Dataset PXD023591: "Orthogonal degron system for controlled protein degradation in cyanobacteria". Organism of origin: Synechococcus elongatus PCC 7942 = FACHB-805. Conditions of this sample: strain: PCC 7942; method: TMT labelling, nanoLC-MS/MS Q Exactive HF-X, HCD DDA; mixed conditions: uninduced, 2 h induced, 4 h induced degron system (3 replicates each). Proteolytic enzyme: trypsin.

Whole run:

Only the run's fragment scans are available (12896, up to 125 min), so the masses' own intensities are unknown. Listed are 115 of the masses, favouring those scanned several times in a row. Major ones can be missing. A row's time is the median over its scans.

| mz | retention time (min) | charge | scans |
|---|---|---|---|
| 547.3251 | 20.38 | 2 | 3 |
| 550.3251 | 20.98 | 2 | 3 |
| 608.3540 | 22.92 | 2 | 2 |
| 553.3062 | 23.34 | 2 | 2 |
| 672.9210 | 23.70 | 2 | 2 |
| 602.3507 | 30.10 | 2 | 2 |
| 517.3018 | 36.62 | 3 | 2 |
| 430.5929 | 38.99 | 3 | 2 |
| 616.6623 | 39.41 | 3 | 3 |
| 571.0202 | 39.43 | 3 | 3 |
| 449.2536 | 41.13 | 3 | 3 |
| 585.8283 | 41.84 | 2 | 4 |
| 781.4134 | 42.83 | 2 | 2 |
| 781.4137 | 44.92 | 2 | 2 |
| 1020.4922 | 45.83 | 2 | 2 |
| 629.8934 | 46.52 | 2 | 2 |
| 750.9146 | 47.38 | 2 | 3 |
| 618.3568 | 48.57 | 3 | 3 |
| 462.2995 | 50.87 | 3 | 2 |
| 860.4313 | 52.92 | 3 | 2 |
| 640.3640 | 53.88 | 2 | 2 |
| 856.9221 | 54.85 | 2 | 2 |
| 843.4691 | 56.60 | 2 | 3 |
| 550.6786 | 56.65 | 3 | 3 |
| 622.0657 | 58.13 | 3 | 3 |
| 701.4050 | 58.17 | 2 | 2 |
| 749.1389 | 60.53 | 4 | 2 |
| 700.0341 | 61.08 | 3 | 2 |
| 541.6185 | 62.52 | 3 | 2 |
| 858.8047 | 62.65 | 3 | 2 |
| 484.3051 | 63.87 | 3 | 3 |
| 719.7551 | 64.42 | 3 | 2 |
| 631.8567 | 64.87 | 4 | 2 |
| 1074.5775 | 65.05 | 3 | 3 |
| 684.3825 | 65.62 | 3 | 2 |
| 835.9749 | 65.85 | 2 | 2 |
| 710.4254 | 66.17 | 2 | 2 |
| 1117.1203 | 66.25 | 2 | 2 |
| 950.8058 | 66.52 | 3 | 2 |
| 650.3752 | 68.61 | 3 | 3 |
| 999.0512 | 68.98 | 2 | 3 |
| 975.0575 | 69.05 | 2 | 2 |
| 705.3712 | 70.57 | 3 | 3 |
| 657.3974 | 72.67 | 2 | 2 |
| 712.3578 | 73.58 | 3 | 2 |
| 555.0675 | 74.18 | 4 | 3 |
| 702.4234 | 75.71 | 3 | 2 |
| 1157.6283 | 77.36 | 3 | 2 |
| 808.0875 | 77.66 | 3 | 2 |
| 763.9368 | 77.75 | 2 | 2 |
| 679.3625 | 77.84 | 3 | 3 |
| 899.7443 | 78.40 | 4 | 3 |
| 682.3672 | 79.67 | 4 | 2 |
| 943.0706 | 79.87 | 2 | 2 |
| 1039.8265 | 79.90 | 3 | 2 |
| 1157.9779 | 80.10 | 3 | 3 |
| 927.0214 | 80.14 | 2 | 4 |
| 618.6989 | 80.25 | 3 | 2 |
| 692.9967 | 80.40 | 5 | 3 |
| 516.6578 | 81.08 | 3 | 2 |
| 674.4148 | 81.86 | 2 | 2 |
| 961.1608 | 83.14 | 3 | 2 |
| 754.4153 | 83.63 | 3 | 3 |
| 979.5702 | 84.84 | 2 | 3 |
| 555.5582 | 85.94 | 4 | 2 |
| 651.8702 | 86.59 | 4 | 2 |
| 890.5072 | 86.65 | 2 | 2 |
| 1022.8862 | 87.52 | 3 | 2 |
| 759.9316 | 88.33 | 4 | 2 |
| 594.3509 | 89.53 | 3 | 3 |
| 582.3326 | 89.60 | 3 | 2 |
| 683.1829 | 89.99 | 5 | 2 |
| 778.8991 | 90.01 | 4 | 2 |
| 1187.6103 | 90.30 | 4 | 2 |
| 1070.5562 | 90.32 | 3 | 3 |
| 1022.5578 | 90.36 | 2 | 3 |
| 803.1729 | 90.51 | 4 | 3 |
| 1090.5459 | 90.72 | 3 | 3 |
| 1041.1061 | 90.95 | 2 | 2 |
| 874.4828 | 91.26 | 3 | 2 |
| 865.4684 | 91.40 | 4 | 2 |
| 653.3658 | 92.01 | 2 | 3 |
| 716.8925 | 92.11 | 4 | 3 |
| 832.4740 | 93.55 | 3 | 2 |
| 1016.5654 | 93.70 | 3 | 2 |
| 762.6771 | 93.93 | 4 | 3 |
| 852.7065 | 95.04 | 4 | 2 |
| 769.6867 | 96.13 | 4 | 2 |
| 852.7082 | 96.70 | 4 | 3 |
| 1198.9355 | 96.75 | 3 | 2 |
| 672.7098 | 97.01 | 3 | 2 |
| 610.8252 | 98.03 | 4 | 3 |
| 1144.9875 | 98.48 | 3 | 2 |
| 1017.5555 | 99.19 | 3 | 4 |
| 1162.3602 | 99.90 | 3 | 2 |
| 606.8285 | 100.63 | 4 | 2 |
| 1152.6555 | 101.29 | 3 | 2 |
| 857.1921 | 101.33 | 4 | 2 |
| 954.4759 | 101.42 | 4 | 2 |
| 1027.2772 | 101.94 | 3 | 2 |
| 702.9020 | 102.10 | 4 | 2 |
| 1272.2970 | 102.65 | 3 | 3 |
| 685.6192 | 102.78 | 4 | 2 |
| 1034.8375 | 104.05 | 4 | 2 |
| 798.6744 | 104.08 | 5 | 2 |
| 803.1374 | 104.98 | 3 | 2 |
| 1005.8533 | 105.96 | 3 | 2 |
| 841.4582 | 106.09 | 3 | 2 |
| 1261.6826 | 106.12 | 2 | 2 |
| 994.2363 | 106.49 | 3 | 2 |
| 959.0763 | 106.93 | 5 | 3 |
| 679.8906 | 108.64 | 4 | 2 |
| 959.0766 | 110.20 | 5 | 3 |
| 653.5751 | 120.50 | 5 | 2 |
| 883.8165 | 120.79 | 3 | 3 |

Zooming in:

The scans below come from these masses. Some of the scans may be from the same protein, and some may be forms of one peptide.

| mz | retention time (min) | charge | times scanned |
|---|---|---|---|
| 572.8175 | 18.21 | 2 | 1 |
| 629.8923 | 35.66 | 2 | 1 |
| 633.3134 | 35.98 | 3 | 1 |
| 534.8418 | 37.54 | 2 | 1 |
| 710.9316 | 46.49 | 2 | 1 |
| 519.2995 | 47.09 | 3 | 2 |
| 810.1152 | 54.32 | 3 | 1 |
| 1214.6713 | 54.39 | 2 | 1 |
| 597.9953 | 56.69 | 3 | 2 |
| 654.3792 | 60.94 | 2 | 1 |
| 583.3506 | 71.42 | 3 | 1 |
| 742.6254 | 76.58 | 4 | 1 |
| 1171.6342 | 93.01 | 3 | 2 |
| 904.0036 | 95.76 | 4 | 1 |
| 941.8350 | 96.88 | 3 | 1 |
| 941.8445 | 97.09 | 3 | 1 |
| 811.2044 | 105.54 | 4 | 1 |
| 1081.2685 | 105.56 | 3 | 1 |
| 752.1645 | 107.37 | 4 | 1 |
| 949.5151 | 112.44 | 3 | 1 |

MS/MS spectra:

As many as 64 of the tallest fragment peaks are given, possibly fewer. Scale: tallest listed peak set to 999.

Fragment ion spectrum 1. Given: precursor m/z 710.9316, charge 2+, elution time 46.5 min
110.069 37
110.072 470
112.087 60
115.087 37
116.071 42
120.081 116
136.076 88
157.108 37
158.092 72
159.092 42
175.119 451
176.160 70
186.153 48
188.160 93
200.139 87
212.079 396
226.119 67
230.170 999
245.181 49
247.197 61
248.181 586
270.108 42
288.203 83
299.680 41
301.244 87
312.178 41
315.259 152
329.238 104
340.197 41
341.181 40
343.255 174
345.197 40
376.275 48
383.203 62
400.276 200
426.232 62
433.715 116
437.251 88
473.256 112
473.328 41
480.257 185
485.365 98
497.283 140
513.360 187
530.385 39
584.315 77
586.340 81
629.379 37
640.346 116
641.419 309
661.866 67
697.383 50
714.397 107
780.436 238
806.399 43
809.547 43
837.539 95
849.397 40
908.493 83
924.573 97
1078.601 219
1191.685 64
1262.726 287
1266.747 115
Peak annotations:
ion	m/z
R-NH3 immonium	112.09
y1-H2O+	157.11
y1-NH3+	158.09
y1+	175.12
tag ion	230.17
a1+	315.26
b1+	343.26
y3-NH3+	383.20
b2+	400.28
y4-NH3+	480.26
a3+	485.37
y4+	497.28
b3+	513.36
y5+	584.32
b4+	641.42
y7+	780.44
a6+	809.55
b6+	837.54
y8+	908.49
b7+	924.57
y10+	1078.60
Leading candidate: [TMT6plex]-LGIQPVSPPQR
Reliability: 0.99

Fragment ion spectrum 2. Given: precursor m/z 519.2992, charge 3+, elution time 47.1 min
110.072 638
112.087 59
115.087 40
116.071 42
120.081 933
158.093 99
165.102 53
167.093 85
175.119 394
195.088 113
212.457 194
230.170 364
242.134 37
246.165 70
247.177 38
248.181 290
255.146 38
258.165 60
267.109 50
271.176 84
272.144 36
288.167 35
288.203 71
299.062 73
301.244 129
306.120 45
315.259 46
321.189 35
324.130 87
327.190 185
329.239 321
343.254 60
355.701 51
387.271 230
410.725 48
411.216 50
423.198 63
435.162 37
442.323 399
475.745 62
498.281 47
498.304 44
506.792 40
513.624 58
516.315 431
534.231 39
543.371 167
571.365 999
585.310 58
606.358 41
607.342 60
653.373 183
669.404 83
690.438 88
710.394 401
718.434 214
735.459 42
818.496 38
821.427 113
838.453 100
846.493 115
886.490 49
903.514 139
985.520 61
Peak annotations:
ion	m/z
H immonium	110.07
R-NH3 immonium	112.09
F immonium	120.08
y1-NH3+	158.09
internal-GH-CO	167.09
y1+	175.12
internal-GH	195.09
tag ion	230.17
internal-HE	267.11
y2-NH3+	271.18
y2+	288.20
a1+	301.24
internal-GHE-H2O	306.12
internal-GHE	324.13
y5++	327.19
b1+	329.24
y6++	355.70
y3+	387.27
y7-H2O++	410.73
y7-NH3++	411.22
internal-GHEV	423.20
b2+	442.32
y4-H2O+	498.30
p-NH3+++	513.62
y4+	516.32
a3+	543.37
b3+	571.37
b8++	585.31
y5+	653.37
a4+	690.44
y6+	710.39
b4+	718.43
a5+	818.50
y7-NH3+	821.43
y7+	838.45
b5+	846.49
b6-NH3+	886.49
b6+	903.51
y8+	985.52
Leading candidate: [TMT6plex]-VLEFQGHEVLR
Reliability: 0.99

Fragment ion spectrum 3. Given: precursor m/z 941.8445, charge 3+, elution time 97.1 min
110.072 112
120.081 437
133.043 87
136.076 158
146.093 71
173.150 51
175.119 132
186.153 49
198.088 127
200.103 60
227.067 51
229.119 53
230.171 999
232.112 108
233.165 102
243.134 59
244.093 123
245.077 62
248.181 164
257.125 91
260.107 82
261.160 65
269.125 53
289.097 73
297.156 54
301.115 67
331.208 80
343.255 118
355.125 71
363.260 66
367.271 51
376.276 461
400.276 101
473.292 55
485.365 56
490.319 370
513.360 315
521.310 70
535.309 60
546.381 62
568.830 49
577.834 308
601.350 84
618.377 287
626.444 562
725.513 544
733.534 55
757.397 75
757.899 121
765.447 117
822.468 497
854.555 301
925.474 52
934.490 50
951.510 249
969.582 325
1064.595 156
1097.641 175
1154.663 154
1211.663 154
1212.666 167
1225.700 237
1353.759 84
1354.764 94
Peak annotations:
ion	m/z
F immonium	120.08
C(cam) immonium	133.04
internal-AQ	200.10
internal-ED-H2O	227.07
internal-VE	229.12
tag ion	230.17
internal-C[Carbamidomethyl]V-CO	232.11
internal-FL-CO	233.17
internal-LE	243.13
internal-DQ	244.09
internal-ED	245.08
internal-QGA	257.13
internal-C[Carbamidomethyl]V	260.11
internal-FL	261.16
internal-QC[Carbamidomethyl]	289.10
internal-DQG	301.12
b1+	343.26
y1+	376.28
b2+	400.28
y2-NH3+	473.29
a3+	485.37
y2+	490.32
b3+	513.36
y3-NH3+	601.35
y3+	618.38
b4+	626.44
b5+	725.51
y4+	765.45
y5+	822.47
b6+	854.56
y6-NH3+	934.49
y6+	951.51
b7+	969.58
y7+	1064.60
b8+	1097.64
b9+	1154.66
y8+	1211.66
y8+ isotope	1212.67
b10+	1225.70
b11+	1353.76
b11+ isotope	1354.76
Leading candidate: [TMT6plex]-LGLLVEDQGAQC[Carbamidomethyl]VFLEGFQNK[TMT6plex]
Reliability: 0.99

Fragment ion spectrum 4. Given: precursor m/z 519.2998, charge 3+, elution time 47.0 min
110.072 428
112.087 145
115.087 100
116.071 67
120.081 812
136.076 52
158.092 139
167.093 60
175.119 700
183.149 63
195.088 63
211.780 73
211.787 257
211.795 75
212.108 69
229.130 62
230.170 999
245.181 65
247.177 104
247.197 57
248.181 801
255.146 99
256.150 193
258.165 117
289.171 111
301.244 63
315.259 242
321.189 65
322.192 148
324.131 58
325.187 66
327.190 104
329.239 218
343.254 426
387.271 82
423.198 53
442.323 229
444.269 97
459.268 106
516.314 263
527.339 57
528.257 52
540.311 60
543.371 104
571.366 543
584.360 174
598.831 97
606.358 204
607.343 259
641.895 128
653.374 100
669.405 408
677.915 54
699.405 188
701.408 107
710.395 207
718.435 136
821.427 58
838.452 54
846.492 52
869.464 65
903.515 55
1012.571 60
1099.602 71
Same precursor as scan 2 and at about the same time. Shared peaks include that scan's b6+, y1+, y3+, y4+, y5+, y5++, y6+ and y7+.
Peak annotations:
ion	m/z
H immonium	110.07
R-NH3 immonium	112.09
F immonium	120.08
y1-NH3+	158.09
y1+	175.12
tag ion	230.17
a1+	301.24
internal-GHE	324.13
y5++	327.19
b1+	329.24
y3+	387.27
internal-GHEV	423.20
b2+	442.32
y4+	516.31
a3+	543.37
b3+	571.37
y5+	653.37
y6+	710.40
b4+	718.44
y7-NH3+	821.43
y7+	838.45
b5+	846.49
b6+	903.52
Leading candidate: [TMT6plex]-VLEFQGHEVLR
Reliability: 0.99

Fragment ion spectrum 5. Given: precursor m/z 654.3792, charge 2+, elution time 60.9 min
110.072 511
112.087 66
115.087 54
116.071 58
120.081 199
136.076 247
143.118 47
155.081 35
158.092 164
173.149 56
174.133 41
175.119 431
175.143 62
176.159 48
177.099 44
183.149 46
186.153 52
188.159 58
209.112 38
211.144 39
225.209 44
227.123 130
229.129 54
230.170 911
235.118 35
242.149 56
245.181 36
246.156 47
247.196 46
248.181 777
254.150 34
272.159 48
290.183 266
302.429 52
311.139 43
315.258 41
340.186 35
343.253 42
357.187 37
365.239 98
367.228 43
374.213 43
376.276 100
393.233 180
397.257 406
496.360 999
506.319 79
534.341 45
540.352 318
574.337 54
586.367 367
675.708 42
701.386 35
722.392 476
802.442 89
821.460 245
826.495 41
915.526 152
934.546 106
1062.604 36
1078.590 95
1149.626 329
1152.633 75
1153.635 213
Peak annotations:
ion	m/z
R-NH3 immonium	112.09
Y immonium	136.08
y1-NH3+	158.09
y1+	175.12
y2-NH3+	229.13
tag ion	230.17
y2+	246.16
y3-NH3+	357.19
a1+	365.24
y3+	374.21
b1+	393.23
b2+	506.32
y5+	586.37
b4+	722.39
y7+	802.44
b5+	821.46
y8+	915.53
b6+	934.55
b7+	1062.60
Leading candidate: [TMT6plex]-YITDVLQAR
Reliability: 0.99

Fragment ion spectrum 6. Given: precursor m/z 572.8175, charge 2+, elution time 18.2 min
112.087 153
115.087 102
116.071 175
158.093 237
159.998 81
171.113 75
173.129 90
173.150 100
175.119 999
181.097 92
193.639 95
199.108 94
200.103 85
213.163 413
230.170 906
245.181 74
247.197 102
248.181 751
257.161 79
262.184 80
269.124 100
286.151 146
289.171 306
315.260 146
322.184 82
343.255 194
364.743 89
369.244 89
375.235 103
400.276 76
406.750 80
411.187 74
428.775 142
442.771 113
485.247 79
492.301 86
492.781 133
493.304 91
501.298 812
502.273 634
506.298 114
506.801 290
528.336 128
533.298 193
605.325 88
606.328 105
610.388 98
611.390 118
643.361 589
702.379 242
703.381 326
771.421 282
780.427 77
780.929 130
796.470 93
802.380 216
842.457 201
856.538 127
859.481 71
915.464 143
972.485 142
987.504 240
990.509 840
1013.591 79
Peak annotations:
ion	m/z
R-NH3 immonium	112.09
y1-NH3+	158.09
y1+	175.12
tag ion	230.17
y2-NH3+	286.15
a1+	315.26
b1+	343.26
b2+	400.28
y4-NH3+	485.25
y4+	502.27
b3+	528.34
b4+	643.36
b5+	771.42
y7+	802.38
b6+	842.46
Leading candidate: [TMT6plex]-LGQDQAQR
Reliability: 0.99

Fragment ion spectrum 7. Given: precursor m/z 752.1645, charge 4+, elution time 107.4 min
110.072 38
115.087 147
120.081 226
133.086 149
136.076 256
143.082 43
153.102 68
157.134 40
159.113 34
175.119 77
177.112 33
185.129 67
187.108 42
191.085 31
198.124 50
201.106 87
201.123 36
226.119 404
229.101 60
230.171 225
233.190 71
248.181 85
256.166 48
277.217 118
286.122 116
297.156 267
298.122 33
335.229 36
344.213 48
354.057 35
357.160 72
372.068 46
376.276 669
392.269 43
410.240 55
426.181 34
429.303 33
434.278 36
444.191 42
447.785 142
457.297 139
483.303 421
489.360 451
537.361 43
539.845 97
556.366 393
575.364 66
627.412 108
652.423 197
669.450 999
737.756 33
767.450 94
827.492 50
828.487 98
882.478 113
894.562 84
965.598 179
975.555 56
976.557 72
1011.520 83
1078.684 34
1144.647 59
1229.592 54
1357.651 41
Peak annotations:
ion	m/z
internal-AA-CO	115.09
Y immonium	136.08
internal-AA	143.08
internal-AL-CO	157.13
internal-AL	185.13
internal-PQ-CO	198.12
internal-PM-CO	201.11
internal-LS	201.12
internal-PQ	226.12
internal-PM	229.10
tag ion	230.17
internal-ALA	256.17
internal-PMG	286.12
internal-PQA	297.16
b1+	344.21
internal-PMGA	357.16
y1+	376.28
internal-LPQA	410.24
a2+	429.30
internal-PMGAS	444.19
b2+	457.30
y2+	489.36
b3+	556.37
y3+	652.42
b4+	669.45
y4+	767.45
y5+	882.48
b6+	894.56
b7+	965.60
y6+	1011.52
b8+	1078.68
y8+	1229.59
y10+	1357.65
Leading candidate: [TMT6plex]-NLVLPQALAALSPMGASMEDDYLK[TMT6plex]
Reliability: 0.90

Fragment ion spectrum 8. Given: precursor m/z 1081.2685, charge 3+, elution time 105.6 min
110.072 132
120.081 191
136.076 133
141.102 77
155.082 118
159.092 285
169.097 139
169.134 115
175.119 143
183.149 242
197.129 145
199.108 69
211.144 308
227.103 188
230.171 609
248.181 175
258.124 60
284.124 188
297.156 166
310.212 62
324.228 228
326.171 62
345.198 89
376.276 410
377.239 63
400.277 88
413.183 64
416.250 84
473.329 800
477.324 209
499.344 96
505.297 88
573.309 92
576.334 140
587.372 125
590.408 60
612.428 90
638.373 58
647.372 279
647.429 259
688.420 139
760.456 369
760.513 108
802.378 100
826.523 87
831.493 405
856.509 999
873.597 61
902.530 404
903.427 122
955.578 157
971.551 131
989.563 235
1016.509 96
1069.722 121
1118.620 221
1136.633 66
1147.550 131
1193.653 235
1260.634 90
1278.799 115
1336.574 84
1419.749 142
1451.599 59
Peak annotations:
ion	m/z
F immonium	120.08
internal-PA-CO	141.10
internal-GP	155.08
W immonium	159.09
internal-PA	169.10
internal-VP-CO	169.13
internal-PL-CO	183.15
internal-VP	197.13
internal-PE-CO	199.11
internal-PL	211.14
internal-PE	227.10
tag ion	230.17
internal-WA	258.12
internal-GPE	284.12
internal-LVP	310.21
internal-PLL	324.23
internal-DPL	326.17
y1+	376.28
b1+	377.24
internal-PEW	413.18
y2+	473.33
b2+	505.30
b3+	576.33
y3+	587.37
b4+	647.37
y4+	688.42
b5+	760.46
b6+	831.49
y6+	856.51
b7+	902.53
y7+	955.58
b8-H2O+	971.55
b8+	989.56
b9-H2O+	1118.62
b9+	1136.63
b10+	1193.65
y10+	1278.80
b12+	1419.75
Leading candidate: [TMT6plex]-FQAALAASFGPEWAATDPLLVPATNPK[TMT6plex]
Reliability: 0.99

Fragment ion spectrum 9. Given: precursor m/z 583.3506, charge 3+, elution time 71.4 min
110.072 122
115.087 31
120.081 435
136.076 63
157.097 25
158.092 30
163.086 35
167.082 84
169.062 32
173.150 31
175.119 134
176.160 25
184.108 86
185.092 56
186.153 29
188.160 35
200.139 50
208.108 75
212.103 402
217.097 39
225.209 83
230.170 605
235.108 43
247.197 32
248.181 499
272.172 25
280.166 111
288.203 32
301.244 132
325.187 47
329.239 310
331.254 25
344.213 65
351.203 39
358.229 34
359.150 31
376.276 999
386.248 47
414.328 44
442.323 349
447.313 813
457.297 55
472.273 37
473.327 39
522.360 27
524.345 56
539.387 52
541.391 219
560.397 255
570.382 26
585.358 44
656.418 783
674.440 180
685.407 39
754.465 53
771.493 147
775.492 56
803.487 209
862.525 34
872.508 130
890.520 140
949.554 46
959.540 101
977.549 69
Peak annotations:
ion	m/z
F immonium	120.08
internal-SP-CO	157.10
internal-SP-H2O	167.08
internal-PN-CO	184.11
internal-SP	185.09
internal-PN	212.10
internal-FS-H2O	217.10
tag ion	230.17
internal-FS	235.11
a1+	301.24
internal-PNI	325.19
b1+	329.24
y1+	376.28
y5++	386.25
a2+	414.33
b2+	442.32
y2+	447.31
b3+	541.39
y3+	560.40
b4+	656.42
y4+	674.44
y5-NH3+	754.47
y5+	771.49
a5+	775.49
b5+	803.49
a6+	862.53
b6-H2O+	872.51
b6+	890.52
a7+	949.55
b7-H2O+	959.54
b7+	977.55
Leading candidate: [TMT6plex]-VIVDFSSPNIAK[TMT6plex]
Reliability: 0.99

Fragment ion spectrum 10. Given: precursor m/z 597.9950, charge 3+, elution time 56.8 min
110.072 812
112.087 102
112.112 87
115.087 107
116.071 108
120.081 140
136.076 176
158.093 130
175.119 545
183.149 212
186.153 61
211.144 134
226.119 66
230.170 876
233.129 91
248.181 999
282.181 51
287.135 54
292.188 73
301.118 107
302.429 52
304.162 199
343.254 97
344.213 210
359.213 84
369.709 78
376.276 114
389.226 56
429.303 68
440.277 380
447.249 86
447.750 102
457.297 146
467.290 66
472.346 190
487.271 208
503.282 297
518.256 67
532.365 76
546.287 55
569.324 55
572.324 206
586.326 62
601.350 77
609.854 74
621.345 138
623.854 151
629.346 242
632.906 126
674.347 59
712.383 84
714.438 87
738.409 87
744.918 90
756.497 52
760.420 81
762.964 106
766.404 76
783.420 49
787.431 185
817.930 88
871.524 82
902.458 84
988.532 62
Peak annotations:
ion	m/z
R-NH3 immonium	112.09
Y immonium	136.08
y1-NH3+	158.09
y1+	175.12
tag ion	230.17
y2-NH3+	287.14
y2+	304.16
b1+	343.25
b4++	389.23
b6++	503.28
y4+	546.29
y9++	586.33
b3+	621.35
b8++	623.85
y5+	674.35
b10++	744.92
b4-NH3+	760.42
y6+	787.43
y7+	902.46
b6-NH3+	988.53
Leading candidate: [TMT6plex]-IYDRLDIQLEER
Reliability: 0.99

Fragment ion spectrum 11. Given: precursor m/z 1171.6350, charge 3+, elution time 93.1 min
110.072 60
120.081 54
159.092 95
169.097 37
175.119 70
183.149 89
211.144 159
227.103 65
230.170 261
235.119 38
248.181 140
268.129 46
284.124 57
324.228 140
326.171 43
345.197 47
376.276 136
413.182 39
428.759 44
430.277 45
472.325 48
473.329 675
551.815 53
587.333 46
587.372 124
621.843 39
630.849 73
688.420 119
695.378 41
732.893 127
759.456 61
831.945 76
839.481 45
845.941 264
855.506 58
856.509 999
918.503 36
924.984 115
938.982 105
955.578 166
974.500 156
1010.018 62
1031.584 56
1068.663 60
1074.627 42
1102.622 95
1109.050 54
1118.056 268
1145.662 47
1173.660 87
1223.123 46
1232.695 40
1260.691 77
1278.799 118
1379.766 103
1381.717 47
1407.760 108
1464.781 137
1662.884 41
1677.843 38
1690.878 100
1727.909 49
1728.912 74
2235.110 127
Against scan 8, this peptide measures about 271.10 Da heavier. The peaks in common include scan 8's y1+, y2+, y3+, y4+, y6+, y7+ and y10+. Moved by the same mass: that scan's b8+ to 1260.69 (b10+ here), b9+ to 1407.76 (b11+ here), b10+ to 1464.78 (b12+ here), b12+ to 1690.88 (b14+ here).
Peak annotations:
ion	m/z
F immonium	120.08
W immonium	159.09
internal-PA	169.10
internal-PL-CO	183.15
internal-PL	211.14
internal-PE	227.10
tag ion	230.17
internal-GPE	284.12
internal-PLL	324.23
internal-DPL	326.17
b1+	345.20
y1+	376.28
internal-PEW	413.18
y6++	428.76
y2+	473.33
b8++	551.82
b9++	587.33
y3+	587.37
b10-H2O++	621.84
b10++	630.85
y4+	688.42
b11-H2O++	695.38
b12++	732.89
y5+	759.46
y6-NH3+	839.48
b14++	845.94
y6+	856.51
b6+	918.50
b15++	938.98
y7+	955.58
b16++	974.50
b17++	1010.02
b7+	1031.58
y8+	1068.66
a8+	1074.63
b8+	1102.62
b19-H2O++	1109.05
b19++	1118.06
a9+	1145.66
b9+	1173.66
b21++	1223.12
a10+	1232.70
b10+	1260.69
y10+	1278.80
a11+	1379.77
b11+	1407.76
b12+	1464.78
a14+	1662.88
b14+	1690.88
b19+	2235.11
Leading candidate: [TMT6plex]-DRFQAALAASFGPEWAATDPLLVPATNPK[TMT6plex]
Reliability: 0.99

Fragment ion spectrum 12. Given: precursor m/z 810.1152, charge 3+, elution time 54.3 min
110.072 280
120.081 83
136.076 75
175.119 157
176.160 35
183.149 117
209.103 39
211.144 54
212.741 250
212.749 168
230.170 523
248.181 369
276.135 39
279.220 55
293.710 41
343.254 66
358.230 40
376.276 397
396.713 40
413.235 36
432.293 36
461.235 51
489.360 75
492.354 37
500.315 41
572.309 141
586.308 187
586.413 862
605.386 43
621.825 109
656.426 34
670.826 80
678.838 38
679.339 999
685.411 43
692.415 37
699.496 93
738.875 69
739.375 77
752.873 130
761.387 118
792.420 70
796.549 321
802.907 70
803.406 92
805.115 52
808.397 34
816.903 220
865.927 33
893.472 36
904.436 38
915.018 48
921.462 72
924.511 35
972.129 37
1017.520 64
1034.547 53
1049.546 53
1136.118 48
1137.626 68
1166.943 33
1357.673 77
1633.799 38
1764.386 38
Peak annotations:
ion	m/z
H immonium	110.07
F immonium	120.08
Y immonium	136.08
internal-PL-CO	183.15
internal-HA	209.10
internal-PL	211.14
tag ion	230.17
internal-FQ	276.14
y3++	293.71
b1+	358.23
y1+	376.28
b4++	396.71
b5++	461.24
y2+	489.36
b7++	586.31
y3+	586.41
b8++	621.83
b9-NH3++	670.83
b9++	679.34
y4+	699.50
b10++	752.87
b4+	792.42
y5+	796.55
b11-NH3++	808.40
b11++	816.90
a5+	893.47
b5-NH3+	904.44
b5+	921.46
b6-NH3+	1017.52
b6+	1034.55
b9+	1357.67
Leading candidate: [TMT6plex]-QYRDEIHADFQPLPIK[TMT6plex]
Reliability: 0.99

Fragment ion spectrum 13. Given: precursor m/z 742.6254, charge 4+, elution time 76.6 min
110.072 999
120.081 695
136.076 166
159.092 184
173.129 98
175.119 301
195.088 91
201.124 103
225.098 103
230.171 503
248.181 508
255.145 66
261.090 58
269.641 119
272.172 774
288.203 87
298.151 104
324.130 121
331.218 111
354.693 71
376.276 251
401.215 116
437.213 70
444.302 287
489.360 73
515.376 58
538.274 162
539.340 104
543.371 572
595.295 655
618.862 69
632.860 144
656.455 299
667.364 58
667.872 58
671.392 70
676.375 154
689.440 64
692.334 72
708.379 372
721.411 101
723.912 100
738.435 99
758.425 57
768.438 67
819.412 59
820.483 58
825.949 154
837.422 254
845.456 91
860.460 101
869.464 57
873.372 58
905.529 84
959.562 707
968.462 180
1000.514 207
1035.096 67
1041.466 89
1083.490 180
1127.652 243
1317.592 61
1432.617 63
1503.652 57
Peak annotations:
ion	m/z
H immonium	110.07
F immonium	120.08
internal-LS-CO	173.13
y1+	175.12
internal-GH	195.09
internal-LS	201.12
internal-HS	225.10
tag ion	230.17
y2-NH3+	255.15
internal-ME	261.09
y4++	269.64
y2+	272.17
y5++	298.15
internal-GHE	324.13
b1+	331.22
y6++	354.69
y3+	401.22
internal-ELGH	437.21
b2+	444.30
a3+	515.38
y4+	538.27
b3+	543.37
y5+	595.30
b10++	632.86
b4+	656.46
b11-H2O++	667.36
b11++	676.38
y6+	708.38
b12-H2O++	723.91
b13++	768.44
y7-H2O+	819.41
b14++	825.95
y7+	837.42
b15-H2O++	860.46
b15++	869.46
b7+	959.56
y8+	968.46
b17++	1000.51
y9+	1083.49
b9+	1127.65
y11+	1317.59
y12+	1432.62
y13+	1503.65
Leading candidate: [TMT6plex]-TLVLSTDPAHSLADSFDMELGHEPR
Reliability: 0.99

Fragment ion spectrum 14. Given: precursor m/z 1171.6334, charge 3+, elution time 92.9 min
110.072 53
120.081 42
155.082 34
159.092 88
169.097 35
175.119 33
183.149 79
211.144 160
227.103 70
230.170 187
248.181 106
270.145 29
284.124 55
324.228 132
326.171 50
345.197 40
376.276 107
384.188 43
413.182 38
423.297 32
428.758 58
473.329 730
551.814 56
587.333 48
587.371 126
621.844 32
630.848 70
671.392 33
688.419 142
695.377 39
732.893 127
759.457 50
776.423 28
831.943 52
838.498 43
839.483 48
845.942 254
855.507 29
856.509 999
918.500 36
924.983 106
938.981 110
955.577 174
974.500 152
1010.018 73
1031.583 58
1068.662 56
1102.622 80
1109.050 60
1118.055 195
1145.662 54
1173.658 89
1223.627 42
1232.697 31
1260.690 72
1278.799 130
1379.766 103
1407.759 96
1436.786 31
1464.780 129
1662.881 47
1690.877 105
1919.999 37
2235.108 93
Same precursor as scan 11 and at about the same time. The peaks in common include scan 11's y3+, y4+, y5+, y6+, y6++, y7+, y8+ and y10+.
Peak annotations:
ion	m/z
F immonium	120.08
internal-GP	155.08
W immonium	159.09
internal-PA	169.10
internal-PL-CO	183.15
internal-PL	211.14
internal-PE	227.10
tag ion	230.17
internal-PAT	270.15
internal-GPE	284.12
internal-PLL	324.23
internal-DPL	326.17
b1+	345.20
y1+	376.28
internal-PATN	384.19
internal-PEW	413.18
internal-PLLV	423.30
y6++	428.76
y2+	473.33
b8++	551.81
b9++	587.33
y3+	587.37
b10-H2O++	621.84
b10++	630.85
y4-NH3+	671.39
y4+	688.42
b11-H2O++	695.38
b12++	732.89
y5+	759.46
b4+	776.42
y6-H2O+	838.50
y6-NH3+	839.48
b14++	845.94
y6+	856.51
b6+	918.50
b15++	938.98
y7+	955.58
b16++	974.50
b17++	1010.02
b7+	1031.58
y8+	1068.66
b8+	1102.62
b19-H2O++	1109.05
b19++	1118.06
a9+	1145.66
b9+	1173.66
a10+	1232.70
b10+	1260.69
y10+	1278.80
a11+	1379.77
b11+	1407.76
a12+	1436.79
b12+	1464.78
a14+	1662.88
b14+	1690.88
b19+	2235.11
Leading candidate: [TMT6plex]-DRFQAALAASFGPEWAATDPLLVPATNPK[TMT6plex]
Reliability: 0.99

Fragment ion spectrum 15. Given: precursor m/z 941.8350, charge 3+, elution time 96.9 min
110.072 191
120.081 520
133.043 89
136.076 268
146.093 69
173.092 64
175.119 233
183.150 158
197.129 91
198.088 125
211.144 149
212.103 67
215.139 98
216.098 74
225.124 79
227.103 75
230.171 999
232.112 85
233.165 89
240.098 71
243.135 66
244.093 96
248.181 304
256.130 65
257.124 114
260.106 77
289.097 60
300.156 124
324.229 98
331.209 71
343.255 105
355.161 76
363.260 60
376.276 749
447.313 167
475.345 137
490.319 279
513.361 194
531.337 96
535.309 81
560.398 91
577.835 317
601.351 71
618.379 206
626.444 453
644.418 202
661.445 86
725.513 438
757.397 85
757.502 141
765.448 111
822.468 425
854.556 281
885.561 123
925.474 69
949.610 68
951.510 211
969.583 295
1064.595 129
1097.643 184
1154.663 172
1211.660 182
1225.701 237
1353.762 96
The same precursor as scan 3 and at about the same time. Recurring here: scan 3's y1+, y2+, y3+, y4+, y5+, y6+, y7+ and y8+.
Peak annotations:
ion	m/z
F immonium	120.08
C(cam) immonium	133.04
internal-LE-CO	215.14
internal-DQ-CO	216.10
internal-LE-H2O	225.12
tag ion	230.17
internal-C[Carbamidomethyl]V-CO	232.11
internal-LE	243.14
internal-DQ	244.09
internal-QGA	257.12
internal-C[Carbamidomethyl]V	260.11
internal-QC[Carbamidomethyl]	289.10
internal-LEG	300.16
b1+	343.26
y1+	376.28
y2+	490.32
b3+	513.36
y3-NH3+	601.35
y3+	618.38
b4+	626.44
b5+	725.51
y4+	765.45
y5+	822.47
b6+	854.56
y6+	951.51
b7+	969.58
y7+	1064.60
b8+	1097.64
b9+	1154.66
y8+	1211.66
b10+	1225.70
b11+	1353.76
Leading candidate: [TMT6plex]-LGLLVEDQGAQC[Carbamidomethyl]VFLEGFQNK[TMT6plex]
Reliability: 0.90

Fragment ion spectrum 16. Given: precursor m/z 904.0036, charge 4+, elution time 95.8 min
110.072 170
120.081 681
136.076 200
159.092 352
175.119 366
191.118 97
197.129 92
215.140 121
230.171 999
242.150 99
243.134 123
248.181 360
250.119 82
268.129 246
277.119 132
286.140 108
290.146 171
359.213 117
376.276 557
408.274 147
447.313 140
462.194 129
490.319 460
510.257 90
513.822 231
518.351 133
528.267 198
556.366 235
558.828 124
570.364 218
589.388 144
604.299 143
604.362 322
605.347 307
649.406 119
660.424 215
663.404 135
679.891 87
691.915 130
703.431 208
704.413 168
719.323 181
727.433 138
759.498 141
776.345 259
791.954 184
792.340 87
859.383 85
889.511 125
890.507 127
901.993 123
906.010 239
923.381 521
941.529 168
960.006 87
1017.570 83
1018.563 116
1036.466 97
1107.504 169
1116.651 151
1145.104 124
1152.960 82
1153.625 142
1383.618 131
Peak annotations:
ion	m/z
W immonium	159.09
y1+	175.12
tag ion	230.17
b1+	359.21
b3++	408.27
b5++	513.82
y8++	558.83
b6++	570.36
b7++	663.40
y10++	679.89
b8++	691.92
b9++	727.43
y5+	759.50
b10++	791.95
y14++	901.99
b12++	906.01
b13++	941.53
y8+	1116.65
Leading candidate: [TMT6plex]-EVK[TMT6plex]PNLWGAELDALMELEGNWGAVK[TMT6plex]R
Reliability: 0.99

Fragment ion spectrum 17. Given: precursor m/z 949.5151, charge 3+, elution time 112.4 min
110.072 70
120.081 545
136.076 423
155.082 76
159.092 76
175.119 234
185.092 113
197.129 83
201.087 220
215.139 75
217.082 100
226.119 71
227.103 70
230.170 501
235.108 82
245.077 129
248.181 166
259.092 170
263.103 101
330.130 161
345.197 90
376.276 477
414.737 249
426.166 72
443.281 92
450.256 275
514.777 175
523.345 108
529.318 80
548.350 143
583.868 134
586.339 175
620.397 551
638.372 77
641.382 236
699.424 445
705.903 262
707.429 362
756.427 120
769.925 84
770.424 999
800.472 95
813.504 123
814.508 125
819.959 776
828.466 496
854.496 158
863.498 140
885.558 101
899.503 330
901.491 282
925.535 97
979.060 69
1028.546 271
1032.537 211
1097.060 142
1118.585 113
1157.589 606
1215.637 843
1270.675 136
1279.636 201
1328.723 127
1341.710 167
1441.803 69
Peak annotations:
ion	m/z
F immonium	120.08
y1+	175.12
tag ion	230.17
internal-EAE	330.13
b3+	529.32
b4+	586.34
b5+	699.42
a6+	800.47
b6+	828.47
y7+	863.50
b7+	899.50
b8+	1028.55
y10-CH4SO+	1118.59
b9+	1157.59
y11-CH4SO+	1215.64
b10+	1270.68
y11+	1279.64
y12-CH4SO+	1328.72
b11+	1341.71
y13-CH4SO+	1441.80
Leading candidate: [TMT6plex]-GLEGIEAEELAILPGM[Oxidation]DEIFSLVR
Reliability: 0.90

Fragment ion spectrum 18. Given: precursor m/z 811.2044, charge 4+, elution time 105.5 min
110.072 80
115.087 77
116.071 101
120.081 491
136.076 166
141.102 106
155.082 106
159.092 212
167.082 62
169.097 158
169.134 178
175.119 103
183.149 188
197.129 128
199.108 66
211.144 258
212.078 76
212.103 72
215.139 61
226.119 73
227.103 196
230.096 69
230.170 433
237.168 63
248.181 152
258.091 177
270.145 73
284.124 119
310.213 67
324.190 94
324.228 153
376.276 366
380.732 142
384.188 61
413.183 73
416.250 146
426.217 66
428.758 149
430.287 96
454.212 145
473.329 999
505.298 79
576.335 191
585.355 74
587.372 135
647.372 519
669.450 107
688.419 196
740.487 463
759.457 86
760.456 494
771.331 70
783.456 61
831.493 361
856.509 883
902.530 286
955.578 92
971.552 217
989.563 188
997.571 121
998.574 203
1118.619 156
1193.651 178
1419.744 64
Same neutral mass as scan 8, at another charge and at about the same time. The peaks in common include scan 8's b10+, b12+, y1+, y2+, y3+, y4+, y6+ and y7+.
Peak annotations:
ion	m/z
F immonium	120.08
internal-PA-CO	141.10
internal-GP	155.08
W immonium	159.09
internal-PA	169.10
internal-VP-CO	169.13
internal-PL-CO	183.15
internal-VP	197.13
internal-PE-CO	199.11
internal-PL	211.14
internal-NP	212.10
internal-PE	227.10
tag ion	230.17
y2++	237.17
internal-PAT	270.15
internal-GPE	284.12
internal-LVP	310.21
internal-PLL	324.23
y1+	376.28
internal-PATN	384.19
internal-PEW	413.18
y6++	428.76
y2+	473.33
b2+	505.30
b3+	576.34
y3+	587.37
b4+	647.37
y4+	688.42
y5+	759.46
b5+	760.46
y13++	783.46
b6+	831.49
y6+	856.51
b7+	902.53
y7+	955.58
b8-H2O+	971.55
b8+	989.56
b9-H2O+	1118.62
b10+	1193.65
b12+	1419.74
Leading candidate: [TMT6plex]-FQAALAASFGPEWAATDPLLVPATNPK[TMT6plex]
Reliability: 0.90

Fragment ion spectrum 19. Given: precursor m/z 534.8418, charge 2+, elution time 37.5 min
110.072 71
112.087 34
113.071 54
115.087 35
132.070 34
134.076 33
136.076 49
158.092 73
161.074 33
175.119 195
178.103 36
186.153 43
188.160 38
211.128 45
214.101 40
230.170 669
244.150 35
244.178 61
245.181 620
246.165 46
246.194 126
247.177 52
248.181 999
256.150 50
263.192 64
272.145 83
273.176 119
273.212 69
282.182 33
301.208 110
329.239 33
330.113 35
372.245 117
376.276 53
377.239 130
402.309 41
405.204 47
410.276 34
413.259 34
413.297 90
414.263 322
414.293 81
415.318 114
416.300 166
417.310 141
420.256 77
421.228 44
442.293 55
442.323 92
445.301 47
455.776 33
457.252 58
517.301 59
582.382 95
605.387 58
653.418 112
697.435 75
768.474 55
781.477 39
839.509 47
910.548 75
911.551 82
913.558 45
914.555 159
Peak annotations:
ion	m/z
R-NH3 immonium	112.09
y1-NH3+	158.09
y1+	175.12
tag ion	230.17
y4++	244.15
a1+	273.21
b1+	301.21
b2+	372.25
b4+	582.38
b5+	653.42
y6+	697.44
y7+	768.47
b6+	781.48
Leading candidate: [TMT6plex]-AAPLAQLR
Reliability: 0.90

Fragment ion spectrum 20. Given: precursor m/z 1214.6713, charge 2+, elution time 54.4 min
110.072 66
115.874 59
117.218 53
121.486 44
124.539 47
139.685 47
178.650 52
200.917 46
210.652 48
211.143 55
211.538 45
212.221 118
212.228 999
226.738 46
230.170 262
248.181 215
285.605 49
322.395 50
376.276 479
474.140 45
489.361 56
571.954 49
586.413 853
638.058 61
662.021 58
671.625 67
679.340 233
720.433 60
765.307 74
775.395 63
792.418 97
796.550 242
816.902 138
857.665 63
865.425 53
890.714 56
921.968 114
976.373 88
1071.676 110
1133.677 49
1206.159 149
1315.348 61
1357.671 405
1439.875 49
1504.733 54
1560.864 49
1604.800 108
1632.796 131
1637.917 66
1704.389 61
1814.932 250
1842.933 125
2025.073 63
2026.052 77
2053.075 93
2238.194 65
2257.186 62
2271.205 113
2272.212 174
Same neutral mass as scan 12, in a different charge state and at about the same time. The peaks in common include that scan's b4+, b9+, b9++, b11++, y1+, y2+, y3+ and y5+.
Peak annotations:
ion	m/z
H immonium	110.07
internal-PL	211.14
tag ion	230.17
y1+	376.28
y2+	489.36
y3+	586.41
b9++	679.34
b4-NH3+	775.40
b4+	792.42
y5+	796.55
b11++	816.90
b12++	865.43
b13++	921.97
y7+	1071.68
p-NH3++	1206.16
b9+	1357.67
b10+	1504.73
a11+	1604.80
b11+	1632.80
a13+	1814.93
b13+	1842.93
a15+	2025.07
b15+	2053.08
Leading candidate: [TMT6plex]-QYRDEIHADFQPLPIK[TMT6plex]
Reliability: 0.99

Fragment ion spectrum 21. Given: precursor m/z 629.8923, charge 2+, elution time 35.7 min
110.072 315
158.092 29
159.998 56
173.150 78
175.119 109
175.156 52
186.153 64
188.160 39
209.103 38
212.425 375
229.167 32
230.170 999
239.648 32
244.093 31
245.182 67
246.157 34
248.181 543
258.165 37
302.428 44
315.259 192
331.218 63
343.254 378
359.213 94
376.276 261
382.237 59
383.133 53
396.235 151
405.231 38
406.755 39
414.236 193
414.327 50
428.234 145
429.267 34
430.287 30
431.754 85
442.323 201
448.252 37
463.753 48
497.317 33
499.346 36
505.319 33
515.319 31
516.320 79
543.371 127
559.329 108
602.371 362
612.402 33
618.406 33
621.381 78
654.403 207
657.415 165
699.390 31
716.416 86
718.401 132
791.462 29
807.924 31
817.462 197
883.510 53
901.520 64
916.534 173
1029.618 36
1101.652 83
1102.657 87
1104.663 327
Peak annotations:
ion	m/z
tag ion	230.17
a1+	315.26
b1+	343.25
y1+	376.28
a2+	414.33
b2+	442.32
y2+	505.32
b3+	543.37
y3+	602.37
p-NH3++	621.38
b4+	657.42
y4-NH3+	699.39
y4+	716.42
y5+	817.46
b6+	883.51
y6+	916.53
Leading candidate: [TMT6plex]-LVTNPEK[TMT6plex]
Reliability: 0.99

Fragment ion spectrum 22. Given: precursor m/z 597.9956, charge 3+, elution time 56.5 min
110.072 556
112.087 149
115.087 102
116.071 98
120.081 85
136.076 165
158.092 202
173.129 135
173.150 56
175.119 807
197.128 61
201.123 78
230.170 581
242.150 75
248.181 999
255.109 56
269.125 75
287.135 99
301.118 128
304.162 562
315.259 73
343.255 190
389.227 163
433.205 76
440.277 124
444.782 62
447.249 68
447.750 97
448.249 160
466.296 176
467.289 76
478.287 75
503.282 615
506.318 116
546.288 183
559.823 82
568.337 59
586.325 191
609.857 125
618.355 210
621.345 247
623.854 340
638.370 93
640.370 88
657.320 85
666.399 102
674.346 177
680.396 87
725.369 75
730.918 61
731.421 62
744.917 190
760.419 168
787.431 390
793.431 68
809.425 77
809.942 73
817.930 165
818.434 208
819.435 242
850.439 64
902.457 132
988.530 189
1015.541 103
The same precursor as scan 10 and at about the same time. Recurring here: scan 10's b10++, y1+, y2+, y4+, y5+, y6+, y7+ and y9++.
Peak annotations:
ion	m/z
R-NH3 immonium	112.09
Y immonium	136.08
y1-NH3+	158.09
y1+	175.12
tag ion	230.17
internal-IQ	242.15
y2-NH3+	287.14
y2+	304.16
a1+	315.26
b1+	343.26
b4++	389.23
y3+	433.21
b6++	503.28
b2+	506.32
y4+	546.29
b7++	559.82
y9++	586.33
b3+	621.35
b8++	623.85
y5-NH3+	657.32
y5+	674.35
b9++	680.40
y11++	725.37
b10++	744.92
b4-NH3+	760.42
y6+	787.43
y7+	902.46
b6-NH3+	988.53
y8+	1015.54
Leading candidate: [TMT6plex]-IYDRLDIQLEER
Reliability: 0.99

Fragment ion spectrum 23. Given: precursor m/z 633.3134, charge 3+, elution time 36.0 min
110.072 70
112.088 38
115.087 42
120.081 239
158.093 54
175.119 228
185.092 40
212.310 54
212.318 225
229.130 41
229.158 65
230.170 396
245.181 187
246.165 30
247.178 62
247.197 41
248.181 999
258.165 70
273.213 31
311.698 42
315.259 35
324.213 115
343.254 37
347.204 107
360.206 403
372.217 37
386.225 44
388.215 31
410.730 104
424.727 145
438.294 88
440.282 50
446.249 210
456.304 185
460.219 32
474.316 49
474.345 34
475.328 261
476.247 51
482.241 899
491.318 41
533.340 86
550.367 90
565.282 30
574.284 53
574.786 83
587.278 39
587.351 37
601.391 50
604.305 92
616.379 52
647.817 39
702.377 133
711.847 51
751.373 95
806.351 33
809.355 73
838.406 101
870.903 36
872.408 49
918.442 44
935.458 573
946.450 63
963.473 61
Peak annotations:
ion	m/z
R-NH3 immonium	112.09
F immonium	120.08
y1-NH3+	158.09
y1+	175.12
internal-PS	185.09
y2-NH3+	229.13
b2++	229.16
tag ion	230.17
a1+	273.21
y3+	347.20
b4++	360.21
b5++	424.73
b2-NH3+	440.28
internal-PSFQ	460.22
y4+	476.25
b6++	482.24
b8-H2O++	565.28
b8++	574.28
y5-NH3+	587.28
b3-NH3+	587.35
y5+	604.31
b9++	647.82
b4-NH3+	702.38
b10++	711.85
y6+	751.37
y7+	838.41
y8+	935.46
b6-NH3+	946.45
b6+	963.47
Leading candidate: [TMT6plex]-ARFDEDPSFQETAR
Reliability: 0.99

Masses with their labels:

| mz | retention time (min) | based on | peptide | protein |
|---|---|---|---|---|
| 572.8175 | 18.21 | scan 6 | [TMT6plex]-LGQDQAQR | argS |
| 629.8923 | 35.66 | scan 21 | [TMT6plex]-LVTNPEK[TMT6plex] | arsenite-transporting ATPase (Q31NT0) |
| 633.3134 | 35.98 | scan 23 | [TMT6plex]-ARFDEDPSFQETAR | argS |
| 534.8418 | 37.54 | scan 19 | [TMT6plex]-AAPLAQLR | argS |
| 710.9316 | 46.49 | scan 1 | [TMT6plex]-LGIQPVSPPQR | argS |
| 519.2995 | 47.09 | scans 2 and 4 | [TMT6plex]-VLEFQGHEVLR | argS |
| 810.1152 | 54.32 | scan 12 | [TMT6plex]-QYRDEIHADFQPLPIK[TMT6plex] | arsenite-transporting ATPase (Q31NT0) |
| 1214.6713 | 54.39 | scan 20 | [TMT6plex]-QYRDEIHADFQPLPIK[TMT6plex] | arsenite-transporting ATPase (Q31NT0) |
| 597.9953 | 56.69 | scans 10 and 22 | [TMT6plex]-IYDRLDIQLEER | argS |
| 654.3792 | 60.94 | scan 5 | [TMT6plex]-YITDVLQAR | arsenite-transporting ATPase (Q31NT0) |
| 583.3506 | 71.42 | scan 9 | [TMT6plex]-VIVDFSSPNIAK[TMT6plex] | argS |
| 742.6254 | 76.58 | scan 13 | [TMT6plex]-TLVLSTDPAHSLADSFDMELGHEPR | arsenite-transporting ATPase (Q31NT0) |
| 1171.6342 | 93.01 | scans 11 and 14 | [TMT6plex]-DRFQAALAASFGPEWAATDPLLVPATNPK[TMT6plex] | argS |
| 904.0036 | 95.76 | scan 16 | [TMT6plex]-EVK[TMT6plex]PNLWGAELDALMELEGNWGAVK[TMT6plex]R | arsenite-transporting ATPase (Q31NT0) |
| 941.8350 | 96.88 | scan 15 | [TMT6plex]-LGLLVEDQGAQC[Carbamidomethyl]VFLEGFQNK[TMT6plex] | argS |
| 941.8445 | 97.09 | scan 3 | [TMT6plex]-LGLLVEDQGAQC[Carbamidomethyl]VFLEGFQNK[TMT6plex] | argS |
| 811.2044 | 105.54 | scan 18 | [TMT6plex]-FQAALAASFGPEWAATDPLLVPATNPK[TMT6plex] | argS |
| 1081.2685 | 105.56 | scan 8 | [TMT6plex]-FQAALAASFGPEWAATDPLLVPATNPK[TMT6plex] | argS |
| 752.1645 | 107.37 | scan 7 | [TMT6plex]-NLVLPQALAALSPMGASMEDDYLK[TMT6plex] | arsenite-transporting ATPase (Q31NT0) |
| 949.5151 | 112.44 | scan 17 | [TMT6plex]-GLEGIEAEELAILPGM[Oxidation]DEIFSLVR | arsenite-transporting ATPase (Q31NT0) |

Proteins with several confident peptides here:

- Scans 1, 2, 3, 4, 6, 8, 9, 10, 11, 14, 15, 18, 19, 22 and 23: 10 peptides of Arginine--tRNA ligase (argS, Q8KPU9). These scans cover residues 2-38, 108-130, 149-159, 205-218, 249-260, 279-299 and 329-336 of its 584 residues.
- Scans 5, 7, 12, 13, 16, 17, 20 and 21: 7 peptides of arsenite-transporting ATPase (Synpcc7942_1259, Q31NT0). These scans cover residues 32-115, 215-221, 268-283 and 363-386 of its 392 residues.